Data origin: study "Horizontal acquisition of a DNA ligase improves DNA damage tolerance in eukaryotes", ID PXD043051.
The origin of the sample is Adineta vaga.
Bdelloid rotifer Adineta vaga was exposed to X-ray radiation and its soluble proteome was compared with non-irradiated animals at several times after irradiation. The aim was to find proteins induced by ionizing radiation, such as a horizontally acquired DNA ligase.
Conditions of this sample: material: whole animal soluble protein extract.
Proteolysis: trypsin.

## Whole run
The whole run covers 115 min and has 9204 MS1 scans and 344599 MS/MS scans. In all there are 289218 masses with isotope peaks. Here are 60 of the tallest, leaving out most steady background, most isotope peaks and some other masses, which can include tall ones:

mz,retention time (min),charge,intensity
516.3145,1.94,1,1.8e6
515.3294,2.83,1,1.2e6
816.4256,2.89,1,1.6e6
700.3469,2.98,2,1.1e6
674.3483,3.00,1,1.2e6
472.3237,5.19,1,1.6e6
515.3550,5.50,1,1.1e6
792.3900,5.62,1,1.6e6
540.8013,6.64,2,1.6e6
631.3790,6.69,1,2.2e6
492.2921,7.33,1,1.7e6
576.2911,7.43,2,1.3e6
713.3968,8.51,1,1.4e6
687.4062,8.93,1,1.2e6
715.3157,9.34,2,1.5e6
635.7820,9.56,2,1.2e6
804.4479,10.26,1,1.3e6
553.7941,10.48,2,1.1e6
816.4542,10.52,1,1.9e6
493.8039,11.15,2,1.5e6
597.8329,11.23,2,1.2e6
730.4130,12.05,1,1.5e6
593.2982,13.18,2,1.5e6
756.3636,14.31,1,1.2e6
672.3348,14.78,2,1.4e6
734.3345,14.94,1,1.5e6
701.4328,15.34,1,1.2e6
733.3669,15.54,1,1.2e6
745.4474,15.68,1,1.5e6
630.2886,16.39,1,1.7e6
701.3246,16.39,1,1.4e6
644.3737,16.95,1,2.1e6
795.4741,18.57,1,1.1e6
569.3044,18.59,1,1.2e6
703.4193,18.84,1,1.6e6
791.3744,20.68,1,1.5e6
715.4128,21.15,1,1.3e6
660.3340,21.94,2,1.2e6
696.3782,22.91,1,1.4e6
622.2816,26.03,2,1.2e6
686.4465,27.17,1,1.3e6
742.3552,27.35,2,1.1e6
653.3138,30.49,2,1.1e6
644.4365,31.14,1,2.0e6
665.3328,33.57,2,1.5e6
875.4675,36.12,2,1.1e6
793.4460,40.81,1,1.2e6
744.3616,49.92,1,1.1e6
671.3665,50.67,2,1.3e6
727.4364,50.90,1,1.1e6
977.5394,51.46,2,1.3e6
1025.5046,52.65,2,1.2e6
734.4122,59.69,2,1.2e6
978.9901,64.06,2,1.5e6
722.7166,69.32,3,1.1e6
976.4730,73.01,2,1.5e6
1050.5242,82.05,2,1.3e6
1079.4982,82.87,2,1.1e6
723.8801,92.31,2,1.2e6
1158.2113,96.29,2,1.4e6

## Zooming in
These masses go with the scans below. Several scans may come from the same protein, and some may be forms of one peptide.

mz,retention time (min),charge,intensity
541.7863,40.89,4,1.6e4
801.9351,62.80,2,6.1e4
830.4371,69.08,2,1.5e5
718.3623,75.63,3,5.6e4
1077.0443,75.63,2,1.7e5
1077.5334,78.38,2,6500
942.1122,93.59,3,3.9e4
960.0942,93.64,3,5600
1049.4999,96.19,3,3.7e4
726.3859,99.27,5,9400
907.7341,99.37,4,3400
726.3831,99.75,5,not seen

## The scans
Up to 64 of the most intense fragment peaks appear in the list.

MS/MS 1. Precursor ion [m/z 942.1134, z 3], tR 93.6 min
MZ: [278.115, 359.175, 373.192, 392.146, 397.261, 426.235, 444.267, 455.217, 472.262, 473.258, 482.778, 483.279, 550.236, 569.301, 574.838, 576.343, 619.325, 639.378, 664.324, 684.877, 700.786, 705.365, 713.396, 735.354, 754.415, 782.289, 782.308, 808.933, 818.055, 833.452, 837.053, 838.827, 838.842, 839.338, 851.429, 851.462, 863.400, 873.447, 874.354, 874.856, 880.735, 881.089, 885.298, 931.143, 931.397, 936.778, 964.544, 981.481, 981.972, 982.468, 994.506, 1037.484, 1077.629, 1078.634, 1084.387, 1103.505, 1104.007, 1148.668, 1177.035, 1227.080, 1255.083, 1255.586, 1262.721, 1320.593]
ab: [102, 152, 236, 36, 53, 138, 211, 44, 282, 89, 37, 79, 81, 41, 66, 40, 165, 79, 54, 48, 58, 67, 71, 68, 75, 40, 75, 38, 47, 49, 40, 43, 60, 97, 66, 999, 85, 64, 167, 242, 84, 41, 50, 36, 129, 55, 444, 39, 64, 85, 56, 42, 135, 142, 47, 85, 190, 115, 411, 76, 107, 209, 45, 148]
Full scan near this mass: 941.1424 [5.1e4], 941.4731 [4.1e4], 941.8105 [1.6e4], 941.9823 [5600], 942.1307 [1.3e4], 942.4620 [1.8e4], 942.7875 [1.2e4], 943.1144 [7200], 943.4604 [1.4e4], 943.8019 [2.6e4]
Peptide call: AIMGVFDEGC[Carbamidomethyl]MGMYNAIIPDELLHK
Match confidence: almost certain
From: Fucose isomerase (EDS130_LOCUS31665, A0A815F439, Adineta ricciae)
Peak assignments:
278.12  int(YN)
373.19  b4
392.15  int(FDE)
397.26  y3
426.24  y7++
444.27  a5
455.22  int(IPDE)
472.26  b5
482.78  y8++
574.84  y10++
619.33  b6
639.38  y5
713.40  y12++
754.42  y6
833.45  y7-H2O
837.05  y22+++
851.46  y7
863.40  b8
880.74  y23+++
964.54  y8
981.48  y17++
1037.48  y18-NH3++
1077.63  y9
1078.63  y9 isotope
1103.51  y19++
1104.01  y19++ isotope
1148.67  y10
1177.04  y20++
1255.08  y22++
1255.59  y22++ isotope
1262.72  y11
1320.59  y23++

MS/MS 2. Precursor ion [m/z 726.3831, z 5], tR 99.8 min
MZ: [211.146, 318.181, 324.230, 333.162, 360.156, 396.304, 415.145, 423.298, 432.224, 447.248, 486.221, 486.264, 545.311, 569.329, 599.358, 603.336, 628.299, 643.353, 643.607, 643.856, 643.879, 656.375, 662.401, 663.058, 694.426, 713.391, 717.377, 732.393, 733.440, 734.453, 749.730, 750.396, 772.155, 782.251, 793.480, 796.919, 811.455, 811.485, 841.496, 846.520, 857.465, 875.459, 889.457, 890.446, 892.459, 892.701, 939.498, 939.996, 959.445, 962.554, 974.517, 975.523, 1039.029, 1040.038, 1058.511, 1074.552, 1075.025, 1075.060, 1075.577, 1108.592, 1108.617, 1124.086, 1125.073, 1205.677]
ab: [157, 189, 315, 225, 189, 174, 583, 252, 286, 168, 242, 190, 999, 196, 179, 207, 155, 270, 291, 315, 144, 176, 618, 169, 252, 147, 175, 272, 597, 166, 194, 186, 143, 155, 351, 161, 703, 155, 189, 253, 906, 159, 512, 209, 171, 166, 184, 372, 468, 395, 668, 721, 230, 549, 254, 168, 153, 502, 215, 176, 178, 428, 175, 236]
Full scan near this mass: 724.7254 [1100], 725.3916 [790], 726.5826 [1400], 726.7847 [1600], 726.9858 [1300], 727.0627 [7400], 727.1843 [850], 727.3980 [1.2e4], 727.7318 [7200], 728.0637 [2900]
Peptide call: VFANLPSDDVPLIVAEAVWQYSHHVLAGLTTHK
Match confidence: highly likely
From: Fucose isomerase (EDS130_LOCUS31665, A0A815F439, Adineta ricciae)
Peak assignments:
318.18  b3
324.23  int(PLI)
415.15  int(PSDD)
423.30  int(VPLI)
432.22  b4
486.26  y4
545.31  b5
599.36  y5
656.38  y6
732.39  y13++
749.73  y20+++
857.47  y23+++
889.46  y15++
959.45  b9
974.52  y17++
1039.03  y18++
1058.51  b10
1074.55  y19++
1124.09  y20++
Another precursor seems to contribute: VPTTGIIEYPFDLANIIFR, 3+, precursor 727.06. Ions: b6 569.33, y5 662.40, y6 733.44, b8 811.46, y7 846.52, y9 1108.62

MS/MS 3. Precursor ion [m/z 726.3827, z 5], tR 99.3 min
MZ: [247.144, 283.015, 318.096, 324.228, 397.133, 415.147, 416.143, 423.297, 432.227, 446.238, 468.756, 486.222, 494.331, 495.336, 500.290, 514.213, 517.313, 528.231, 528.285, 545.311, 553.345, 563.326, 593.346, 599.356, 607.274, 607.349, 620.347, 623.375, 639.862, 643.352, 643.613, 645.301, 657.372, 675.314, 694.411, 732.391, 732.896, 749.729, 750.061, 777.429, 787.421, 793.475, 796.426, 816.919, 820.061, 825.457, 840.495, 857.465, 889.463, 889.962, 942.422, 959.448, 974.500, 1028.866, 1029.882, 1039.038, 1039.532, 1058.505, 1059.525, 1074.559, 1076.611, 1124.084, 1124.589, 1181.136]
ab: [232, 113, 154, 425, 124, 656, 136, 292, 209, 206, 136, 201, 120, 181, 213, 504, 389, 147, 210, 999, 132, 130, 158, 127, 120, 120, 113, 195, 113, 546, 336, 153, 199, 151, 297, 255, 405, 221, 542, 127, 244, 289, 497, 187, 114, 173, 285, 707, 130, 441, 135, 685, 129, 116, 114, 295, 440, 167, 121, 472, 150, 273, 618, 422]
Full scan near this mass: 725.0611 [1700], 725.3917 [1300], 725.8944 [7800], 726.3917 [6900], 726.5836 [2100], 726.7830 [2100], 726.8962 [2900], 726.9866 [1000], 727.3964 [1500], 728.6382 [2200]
Same precursor as scan 2 and at about the same time. The peaks in common include scan 2's y13++, y15++, y17++, y18++, y19++, y20++, y20+++ and y23+++.
Peptide call: VFANLPSDDVPLIVAEAVWQYSHHVLAGLTTHK
Match confidence: almost certain
From: Fucose isomerase (EDS130_LOCUS31665, A0A815F439, Adineta ricciae)
Peak assignments:
247.14  b2
318.10  int(SDD)
324.23  int(PLI)
415.15  int(PSDD)
423.30  int(VPLI)
432.23  b4
446.24  int(FANL)
494.33  int(PLIVA)
514.21  int(PSDDV)
517.31  a5
528.29  b5-NH3
545.31  b5
599.36  y5
607.35  y11++
623.38  int(PLIVAE)
732.39  y13++
732.90  y13++ isotope
749.73  y20+++
750.06  y20+++ isotope
787.42  y21+++
796.43  y14++
840.50  y8
857.47  y23+++
889.46  y15++
942.42  b9-NH3
959.45  b9
974.50  y17++
1039.04  y18++
1039.53  y18++ isotope
1058.51  b10
1074.56  y19++
1076.61  y10
1124.08  y20++
1124.59  y20++ isotope

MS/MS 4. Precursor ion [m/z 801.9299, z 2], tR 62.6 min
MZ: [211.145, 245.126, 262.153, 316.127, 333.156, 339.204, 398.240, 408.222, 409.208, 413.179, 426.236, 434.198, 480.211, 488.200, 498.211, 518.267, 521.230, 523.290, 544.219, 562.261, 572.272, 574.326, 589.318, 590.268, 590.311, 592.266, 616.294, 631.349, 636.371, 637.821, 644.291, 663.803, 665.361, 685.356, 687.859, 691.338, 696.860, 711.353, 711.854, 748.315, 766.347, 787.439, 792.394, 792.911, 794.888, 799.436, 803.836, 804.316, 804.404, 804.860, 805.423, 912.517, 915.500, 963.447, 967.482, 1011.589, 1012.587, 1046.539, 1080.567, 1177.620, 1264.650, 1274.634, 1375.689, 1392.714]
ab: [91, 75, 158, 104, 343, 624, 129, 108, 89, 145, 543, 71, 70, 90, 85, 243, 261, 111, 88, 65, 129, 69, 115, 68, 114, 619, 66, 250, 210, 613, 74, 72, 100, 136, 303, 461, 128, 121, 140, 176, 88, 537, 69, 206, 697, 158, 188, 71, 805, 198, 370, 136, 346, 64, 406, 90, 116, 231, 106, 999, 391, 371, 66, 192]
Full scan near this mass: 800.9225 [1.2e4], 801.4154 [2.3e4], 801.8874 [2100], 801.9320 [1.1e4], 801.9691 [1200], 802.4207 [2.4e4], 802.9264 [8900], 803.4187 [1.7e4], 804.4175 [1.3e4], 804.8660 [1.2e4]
Peptide call: PIQSPIYLVASGDSR
Match confidence: almost certain
From: Fucose isomerase (EDS130_LOCUS31665, A0A815F439, Adineta ricciae)
Peak assignments:
211.15  b2
245.13  y2-NH3
262.15  y2
339.20  b3
398.24  a4
408.22  b4-H2O
409.21  b4-NH3
426.24  b4
434.20  y4
521.23  y5
523.29  b5
589.32  y11++
592.27  y6
636.37  b6
687.86  y13-H2O++
691.34  y7
696.86  y13++
792.91  prec-H2O++
799.44  b7
912.52  b8
967.48  y9
1011.59  b9
1080.57  y10
1177.62  y11
1264.65  y12
1375.69  y13-NH3
1392.71  y13

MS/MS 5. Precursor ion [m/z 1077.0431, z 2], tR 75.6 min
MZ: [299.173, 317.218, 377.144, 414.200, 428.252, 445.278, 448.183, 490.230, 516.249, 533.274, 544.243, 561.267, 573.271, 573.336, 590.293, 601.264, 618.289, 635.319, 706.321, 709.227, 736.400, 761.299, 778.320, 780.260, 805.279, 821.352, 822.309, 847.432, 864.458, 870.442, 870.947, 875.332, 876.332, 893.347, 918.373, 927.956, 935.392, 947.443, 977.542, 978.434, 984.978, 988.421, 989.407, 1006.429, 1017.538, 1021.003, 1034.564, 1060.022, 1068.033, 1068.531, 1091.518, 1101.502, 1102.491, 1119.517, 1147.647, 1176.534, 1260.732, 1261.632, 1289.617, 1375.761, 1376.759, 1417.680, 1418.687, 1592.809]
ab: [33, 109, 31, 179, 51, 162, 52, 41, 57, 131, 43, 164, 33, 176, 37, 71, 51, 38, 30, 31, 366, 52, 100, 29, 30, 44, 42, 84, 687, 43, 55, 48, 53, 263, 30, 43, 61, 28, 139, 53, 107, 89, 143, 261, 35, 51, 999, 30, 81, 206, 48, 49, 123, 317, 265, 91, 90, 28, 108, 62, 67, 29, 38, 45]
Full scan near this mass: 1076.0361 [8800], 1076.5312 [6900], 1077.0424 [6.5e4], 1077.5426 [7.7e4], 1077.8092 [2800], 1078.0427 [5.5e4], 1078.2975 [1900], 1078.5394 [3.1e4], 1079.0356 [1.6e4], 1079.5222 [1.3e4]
Peptide call: LANDFGC[Carbamidomethyl]DLIGIQYQQGLK
Match confidence: about even
Runners-up: IANDFGC[Carbamidomethyl]DLIGIQYQQGLK [about even]
From: Fucose isomerase (EDS130_LOCUS31665, A0A815F439, Adineta ricciae)
Peak assignments (top candidate):
299.17  b3
317.22  y3
377.14  int(NDF)
414.20  b4
428.25  y4-NH3
445.28  y4
448.18  int(ANDF)
533.27  a5
544.24  b5-NH3
561.27  b5
573.34  y5
590.29  a6
601.26  b6-NH3
618.29  b6
736.40  y6
761.30  b7-NH3
778.32  b7
847.43  y7-NH3
864.46  y7
870.44  y15++
870.95  y15++ isotope
875.33  b8-H2O
876.33  b8-H2O isotope
893.35  b8
927.96  y16++
977.54  y8
978.43  a9
984.98  y17++
988.42  b9-H2O
989.41  b9-NH3
1006.43  b9
1017.54  y9-NH3
1034.56  y9
1068.03  prec-H2O++
1068.53  prec-NH3++
1091.52  a10
1101.50  b10-H2O
1102.49  b10-NH3
1119.52  b10
1147.65  y10
1176.53  b11
1260.73  y11
1261.63  a12
1289.62  b12
1375.76  y12
1376.76  y12 isotope
1417.68  b13
1418.69  b13 isotope
1592.81  y14

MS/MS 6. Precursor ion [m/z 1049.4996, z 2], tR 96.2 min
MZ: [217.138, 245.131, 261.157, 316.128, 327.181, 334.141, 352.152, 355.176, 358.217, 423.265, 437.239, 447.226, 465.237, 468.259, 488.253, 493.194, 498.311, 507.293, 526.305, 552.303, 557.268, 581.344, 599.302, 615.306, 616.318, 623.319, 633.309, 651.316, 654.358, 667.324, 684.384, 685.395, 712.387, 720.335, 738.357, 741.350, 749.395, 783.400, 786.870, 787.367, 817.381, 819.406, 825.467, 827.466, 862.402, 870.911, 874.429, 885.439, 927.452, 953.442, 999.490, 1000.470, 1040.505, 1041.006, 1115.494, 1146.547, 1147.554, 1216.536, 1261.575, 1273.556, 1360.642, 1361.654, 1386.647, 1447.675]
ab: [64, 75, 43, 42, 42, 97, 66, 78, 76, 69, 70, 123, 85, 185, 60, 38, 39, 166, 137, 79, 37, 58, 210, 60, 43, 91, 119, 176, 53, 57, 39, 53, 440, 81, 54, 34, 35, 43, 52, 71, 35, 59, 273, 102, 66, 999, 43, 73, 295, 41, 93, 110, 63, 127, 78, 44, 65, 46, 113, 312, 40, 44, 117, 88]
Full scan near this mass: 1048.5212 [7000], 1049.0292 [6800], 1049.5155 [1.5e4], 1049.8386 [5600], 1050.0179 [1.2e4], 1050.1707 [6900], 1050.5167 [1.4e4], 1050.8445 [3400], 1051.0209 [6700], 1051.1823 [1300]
Peptide call: YSTLWSVDFTDDFFINK
Match confidence: almost certain
From: a variant or close relative of Fucose isomerase (EDS130_LOCUS31665, A0A815F439, Adineta ricciae)
Peak assignments:
261.16  y2
334.14  b3-H2O
352.15  b3
437.24  a4
447.23  b4-H2O
465.24  b4
488.25  int(STLW)
623.32  a5
633.31  b5-H2O
651.32  b5
720.34  b6-H2O
738.36  b6
783.40  y6
817.38  y13++
819.41  b7-H2O
999.49  y8
1040.51  prec-H2O++
1041.01  prec-H2O++ isotope
1146.55  y9
1261.58  y10
1360.64  y11
1361.65  y11 isotope
1447.68  y12

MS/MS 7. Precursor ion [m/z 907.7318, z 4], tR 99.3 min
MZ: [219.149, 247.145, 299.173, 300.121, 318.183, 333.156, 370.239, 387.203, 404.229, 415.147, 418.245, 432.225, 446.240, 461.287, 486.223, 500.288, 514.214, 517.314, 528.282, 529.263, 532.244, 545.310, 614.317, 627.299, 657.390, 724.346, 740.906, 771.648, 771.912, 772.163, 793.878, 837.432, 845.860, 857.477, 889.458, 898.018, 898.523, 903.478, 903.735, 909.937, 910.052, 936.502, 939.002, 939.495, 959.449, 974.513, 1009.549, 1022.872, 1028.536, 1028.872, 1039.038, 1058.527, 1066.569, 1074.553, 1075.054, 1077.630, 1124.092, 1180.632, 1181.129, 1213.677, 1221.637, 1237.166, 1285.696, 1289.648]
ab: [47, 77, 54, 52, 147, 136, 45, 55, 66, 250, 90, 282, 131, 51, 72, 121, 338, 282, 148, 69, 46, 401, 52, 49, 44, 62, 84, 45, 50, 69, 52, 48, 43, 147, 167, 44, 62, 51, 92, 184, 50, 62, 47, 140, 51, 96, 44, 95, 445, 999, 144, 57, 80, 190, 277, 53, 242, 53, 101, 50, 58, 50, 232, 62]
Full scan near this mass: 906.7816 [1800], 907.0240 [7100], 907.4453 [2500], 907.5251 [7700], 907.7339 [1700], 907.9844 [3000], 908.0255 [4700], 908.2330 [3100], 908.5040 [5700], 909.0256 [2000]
Same neutral mass as scan 2, in a different charge state and at about the same time. Recurring here: scan 2's b9, b10, y15++, y17++, y18++, y19++, y20++ and y23+++.
Peptide call: VFANLPSDDVPLIVAEAVWQYSHHVLAGLTTHK
Match confidence: highly likely
From: Fucose isomerase (EDS130_LOCUS31665, A0A815F439, Adineta ricciae)
Peak assignments:
219.15  a2
247.15  b2
299.17  int(ANL)
300.12  int(PSD)
318.18  b3
333.16  int(FAN)
404.23  a4
415.15  int(PSDD)
432.23  b4
446.24  int(FANL)
461.29  y9-H2O++
514.21  int(PSDDV)
517.31  a5
528.28  b5-NH3
545.31  b5
857.48  y23+++
889.46  y15++
903.48  prec-NH3++++
903.74  prec-NH3++++ isotope
939.00  y16++
959.45  b9
974.51  y17++
1028.54  y28+++
1028.87  y28+++ isotope
1039.04  y18++
1058.53  b10
1074.55  y19++
1075.05  y19++ isotope
1124.09  y20++
1180.63  y21++
1181.13  y21++ isotope
1213.68  y11
1237.17  y22++
1285.70  y23++

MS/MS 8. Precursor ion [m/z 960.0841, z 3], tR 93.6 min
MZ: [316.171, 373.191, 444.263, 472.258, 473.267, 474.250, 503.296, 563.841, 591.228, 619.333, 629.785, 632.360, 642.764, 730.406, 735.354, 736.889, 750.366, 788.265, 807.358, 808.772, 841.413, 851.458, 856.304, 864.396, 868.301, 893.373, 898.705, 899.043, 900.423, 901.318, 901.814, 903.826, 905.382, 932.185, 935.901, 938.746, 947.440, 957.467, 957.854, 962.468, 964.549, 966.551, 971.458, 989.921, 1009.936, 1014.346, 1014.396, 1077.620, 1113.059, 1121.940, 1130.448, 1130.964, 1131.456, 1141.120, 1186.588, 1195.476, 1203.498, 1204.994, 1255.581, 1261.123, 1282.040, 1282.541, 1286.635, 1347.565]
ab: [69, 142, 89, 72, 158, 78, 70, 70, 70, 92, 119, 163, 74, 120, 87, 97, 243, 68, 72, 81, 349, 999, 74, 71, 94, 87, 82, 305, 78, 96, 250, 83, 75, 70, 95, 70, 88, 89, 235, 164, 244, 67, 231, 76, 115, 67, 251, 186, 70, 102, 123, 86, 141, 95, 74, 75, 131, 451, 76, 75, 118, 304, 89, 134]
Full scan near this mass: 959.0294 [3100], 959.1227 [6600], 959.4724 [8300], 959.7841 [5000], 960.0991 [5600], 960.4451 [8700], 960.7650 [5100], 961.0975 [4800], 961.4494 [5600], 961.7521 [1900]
Peptide call: AIMGVFDEGC[Carbamidomethyl]MGM[Oxidation]YNAIIPDELLHK with a calcium ion in place of two protons (+37.947 Da); the site is not settled
Match confidence: less likely
Runners-up: AIMGVFDEGC[Carbamidomethyl]M[Oxidation]GMYNAIIPDELLHK, carrying a calcium ion in place of two protons (+37.947 Da) at an undetermined site [less likely]
From: Fucose isomerase (EDS130_LOCUS31665, A0A815F439, Adineta ricciae), if the peptide is right
Peak assignments (top candidate):
316.17  b3
373.19  b4
444.26  a5
472.26  b5
619.33  b6
851.46  y7
964.55  y8
1077.62  y9
1121.94  y19-NH3++
1195.48  y20-NH3++
1282.04  y22++
1282.54  y22++ isotope
1347.57  y23++

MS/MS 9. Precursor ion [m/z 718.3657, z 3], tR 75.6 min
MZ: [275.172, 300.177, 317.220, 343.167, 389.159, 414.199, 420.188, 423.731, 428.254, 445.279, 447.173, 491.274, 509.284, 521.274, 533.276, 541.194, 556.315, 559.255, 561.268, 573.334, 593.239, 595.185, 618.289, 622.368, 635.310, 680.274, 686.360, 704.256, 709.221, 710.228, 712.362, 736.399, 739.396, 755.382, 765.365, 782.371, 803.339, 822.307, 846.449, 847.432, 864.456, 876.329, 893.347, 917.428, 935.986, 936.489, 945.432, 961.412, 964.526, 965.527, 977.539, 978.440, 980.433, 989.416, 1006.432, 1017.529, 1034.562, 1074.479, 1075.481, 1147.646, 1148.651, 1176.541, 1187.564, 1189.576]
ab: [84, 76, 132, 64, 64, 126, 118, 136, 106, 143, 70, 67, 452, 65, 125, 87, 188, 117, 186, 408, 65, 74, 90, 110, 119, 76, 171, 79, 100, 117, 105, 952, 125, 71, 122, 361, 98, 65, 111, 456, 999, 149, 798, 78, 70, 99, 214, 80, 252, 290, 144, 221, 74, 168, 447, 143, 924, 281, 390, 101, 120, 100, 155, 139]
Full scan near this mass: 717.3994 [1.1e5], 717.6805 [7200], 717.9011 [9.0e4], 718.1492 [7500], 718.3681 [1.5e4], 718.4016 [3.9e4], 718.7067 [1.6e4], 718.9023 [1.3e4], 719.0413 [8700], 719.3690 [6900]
Peptide call: LANDFGC[Carbamidomethyl]DLIGIQYQQGLK
Match confidence: about even
Runners-up: IANDFGC[Carbamidomethyl]DLIGIQYQQGLK [about even]
From: Fucose isomerase (EDS130_LOCUS31665, A0A815F439, Adineta ricciae)
Peak assignments (top candidate):
317.22  y3
414.20  b4
420.19  int(QYQ)
428.25  y4-NH3
445.28  y4
533.28  a5
556.32  y5-NH3
561.27  b5
573.33  y5
618.29  b6
712.36  prec-H2O+++
736.40  y6
847.43  y7-NH3
864.46  y7
876.33  b8-NH3
893.35  b8
977.54  y8
978.44  a9
1006.43  b9
1017.53  y9-NH3
1034.56  y9
1147.65  y10
1148.65  y10 isotope
1176.54  b11

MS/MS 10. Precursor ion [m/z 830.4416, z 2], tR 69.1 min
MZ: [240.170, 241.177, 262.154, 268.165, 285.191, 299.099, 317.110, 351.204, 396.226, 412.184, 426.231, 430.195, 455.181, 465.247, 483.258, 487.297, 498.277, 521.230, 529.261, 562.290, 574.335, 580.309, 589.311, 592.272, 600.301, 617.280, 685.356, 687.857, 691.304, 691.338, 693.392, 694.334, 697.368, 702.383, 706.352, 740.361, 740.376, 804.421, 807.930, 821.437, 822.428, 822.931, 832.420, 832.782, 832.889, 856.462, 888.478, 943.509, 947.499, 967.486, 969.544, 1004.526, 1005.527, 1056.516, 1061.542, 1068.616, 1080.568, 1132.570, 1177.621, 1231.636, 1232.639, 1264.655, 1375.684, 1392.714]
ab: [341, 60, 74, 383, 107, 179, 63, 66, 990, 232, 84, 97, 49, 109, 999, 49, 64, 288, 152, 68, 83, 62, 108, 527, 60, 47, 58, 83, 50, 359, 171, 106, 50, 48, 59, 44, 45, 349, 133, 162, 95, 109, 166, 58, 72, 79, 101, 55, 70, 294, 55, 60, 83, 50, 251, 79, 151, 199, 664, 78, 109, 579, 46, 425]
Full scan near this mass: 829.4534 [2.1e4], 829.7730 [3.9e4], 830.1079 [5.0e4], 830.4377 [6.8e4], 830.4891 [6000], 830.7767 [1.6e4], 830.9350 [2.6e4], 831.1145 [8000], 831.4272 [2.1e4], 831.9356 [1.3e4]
Against scan 4, the neutral mass is about 57.02 Da heavier. Shared peaks include that scan's y6, y7, y9, y10, y11, y11++, y12 and y13. Shifted by that mass: that scan's b2 to 268.17, b3 to 396.23, b4 to 483.26, b5 to 580.31, b6 to 693.39.
Peptide call: [Carbamidomethyl]-PIQSPIYLVASGDSR
Match confidence: more likely than not
From: Fucose isomerase (EDS130_LOCUS31665, A0A815F439, Adineta ricciae), if the peptide is right
Peak assignments:
240.17  a2
262.15  y2
268.17  b2
396.23  b3
465.25  b4-H2O
483.26  b4
521.23  y5
580.31  b5
589.31  y11++
592.27  y6
687.86  y13-H2O++
691.34  y7
693.39  b6
804.42  y8
821.44  prec-H2O++
856.46  b7
967.49  y9
969.54  b8
1068.62  b9
1080.57  y10
1177.62  y11
1264.66  y12
1375.68  y13-NH3
1392.71  y13

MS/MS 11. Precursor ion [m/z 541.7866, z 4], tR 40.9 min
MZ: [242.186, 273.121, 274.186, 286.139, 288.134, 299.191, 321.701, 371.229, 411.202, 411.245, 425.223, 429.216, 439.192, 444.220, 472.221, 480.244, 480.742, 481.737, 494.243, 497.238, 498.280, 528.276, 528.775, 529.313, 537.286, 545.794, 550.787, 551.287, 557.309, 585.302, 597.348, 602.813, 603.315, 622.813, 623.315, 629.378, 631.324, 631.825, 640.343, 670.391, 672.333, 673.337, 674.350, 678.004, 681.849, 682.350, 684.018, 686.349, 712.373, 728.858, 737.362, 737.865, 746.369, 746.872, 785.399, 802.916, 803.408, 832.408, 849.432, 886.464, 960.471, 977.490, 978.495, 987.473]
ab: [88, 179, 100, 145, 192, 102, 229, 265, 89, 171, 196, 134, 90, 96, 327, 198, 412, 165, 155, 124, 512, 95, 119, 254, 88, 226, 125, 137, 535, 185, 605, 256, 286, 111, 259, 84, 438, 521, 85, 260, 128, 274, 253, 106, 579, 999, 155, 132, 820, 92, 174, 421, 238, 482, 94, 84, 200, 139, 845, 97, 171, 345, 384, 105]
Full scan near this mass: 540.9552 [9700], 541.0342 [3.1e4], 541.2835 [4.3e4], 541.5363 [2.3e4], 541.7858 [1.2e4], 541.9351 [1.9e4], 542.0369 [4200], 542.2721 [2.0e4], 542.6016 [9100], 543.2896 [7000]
Peptide call: LKEWLETGDIQHDVSHVR at M+2
Match confidence: almost certain
From: Fucose isomerase (EDS130_LOCUS31665, A0A815F439, Adineta ricciae)
Peak assignments:
242.19  b2
274.19  y2
286.14  int(GDI)
371.23  b3
411.20  int(EWL-H2O)
411.25  y3
425.22  y7++
429.22  int(EWL)
439.19  int(HDVS)
480.24  y8-H2O++
480.74  y8-NH3++
498.28  y4
529.31  a4
537.29  y9-NH3++
545.79  y9++
557.31  b4
597.35  y5
603.32  y10++
622.81  y11-H2O++
623.32  y11-H2O++ isotope
631.83  y11++
670.39  b5
673.34  y12-H2O++
682.35  y12++
712.37  y6
737.87  y13-H2O++
746.87  y13++
803.41  y14++
832.41  y7-NH3
849.43  y7
960.47  y8-NH3
977.49  y8
978.50  y8 isotope

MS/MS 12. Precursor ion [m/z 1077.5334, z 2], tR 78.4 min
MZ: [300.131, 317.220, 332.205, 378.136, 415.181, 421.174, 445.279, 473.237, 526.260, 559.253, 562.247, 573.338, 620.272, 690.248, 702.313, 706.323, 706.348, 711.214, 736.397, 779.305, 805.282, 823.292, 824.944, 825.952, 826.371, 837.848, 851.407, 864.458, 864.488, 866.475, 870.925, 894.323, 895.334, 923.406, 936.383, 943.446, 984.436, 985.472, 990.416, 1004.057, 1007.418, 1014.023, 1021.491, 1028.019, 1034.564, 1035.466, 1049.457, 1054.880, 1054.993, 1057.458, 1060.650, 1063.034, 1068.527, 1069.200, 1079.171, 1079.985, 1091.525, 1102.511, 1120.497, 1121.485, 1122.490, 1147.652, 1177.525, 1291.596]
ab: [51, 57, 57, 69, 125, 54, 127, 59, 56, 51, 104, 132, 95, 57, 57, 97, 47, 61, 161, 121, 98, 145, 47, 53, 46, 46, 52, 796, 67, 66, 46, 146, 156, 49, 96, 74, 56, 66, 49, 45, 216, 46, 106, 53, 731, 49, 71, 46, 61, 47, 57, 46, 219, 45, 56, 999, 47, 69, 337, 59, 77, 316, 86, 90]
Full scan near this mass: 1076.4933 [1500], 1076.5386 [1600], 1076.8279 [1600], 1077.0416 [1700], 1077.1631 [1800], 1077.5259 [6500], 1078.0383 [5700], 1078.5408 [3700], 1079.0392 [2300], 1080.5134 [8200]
Peptide call: LADDFGC[Carbamidomethyl]DLIGIQYQQGLK
Match confidence: almost certain
From: Fucose isomerase (EDS130_LOCUS31665, A0A815F439, Adineta ricciae) (or a close relative)
Peak assignments:
317.22  y3
415.18  b4
445.28  y4
562.25  b5
573.34  y5
736.40  y6
779.31  b7
864.46  y7
894.32  b8
895.33  b8 isotope
985.47  y17++
1007.42  b9
1034.56  y9
1068.53  prec-H2O++
1120.50  b10
1147.65  y10
1177.53  b11

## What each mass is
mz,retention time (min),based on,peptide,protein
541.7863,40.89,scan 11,LKEWLETGDIQHDVSHVR at M+2,Fucose isomerase (A0A815F439)
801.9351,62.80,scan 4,PIQSPIYLVASGDSR,Fucose isomerase (A0A815F439)
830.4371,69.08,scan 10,[Carbamidomethyl]-PIQSPIYLVASGDSR (uncertain),"Fucose isomerase (A0A815F439), if the peptide is right"
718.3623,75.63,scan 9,LANDFGC[Carbamidomethyl]DLIGIQYQQGLK (I or L uncertain),Fucose isomerase (A0A815F439)
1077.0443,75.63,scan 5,LANDFGC[Carbamidomethyl]DLIGIQYQQGLK (I or L uncertain),Fucose isomerase (A0A815F439)
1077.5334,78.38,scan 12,LADDFGC[Carbamidomethyl]DLIGIQYQQGLK,Fucose isomerase (A0A815F439) (or a close relative)
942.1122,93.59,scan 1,AIMGVFDEGC[Carbamidomethyl]MGMYNAIIPDELLHK,Fucose isomerase (A0A815F439)
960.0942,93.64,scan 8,"AIMGVFDEGC[Carbamidomethyl]MGM[Oxidation]YNAIIPDELLHK and a calcium ion in place of two protons (+37.947 Da), position not fixed by the fragments (only a guess)","Fucose isomerase (A0A815F439), if the peptide is right"
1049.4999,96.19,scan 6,YSTLWSVDFTDDFFINK,a variant or close relative of Fucose isomerase (A0A815F439)
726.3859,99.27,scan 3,VFANLPSDDVPLIVAEAVWQYSHHVLAGLTTHK,Fucose isomerase (A0A815F439)
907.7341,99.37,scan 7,VFANLPSDDVPLIVAEAVWQYSHHVLAGLTTHK,Fucose isomerase (A0A815F439)
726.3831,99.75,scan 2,VFANLPSDDVPLIVAEAVWQYSHHVLAGLTTHK,Fucose isomerase (A0A815F439)

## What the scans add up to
- Scans 1, 2, 3, 4, 5, 6, 7, 9, 11 and 12: 7 peptides of Fucose isomerase (EDS130_LOCUS31665, A0A815F439, Adineta ricciae) or of its close relatives. Scans 8 and 10 may belong here too.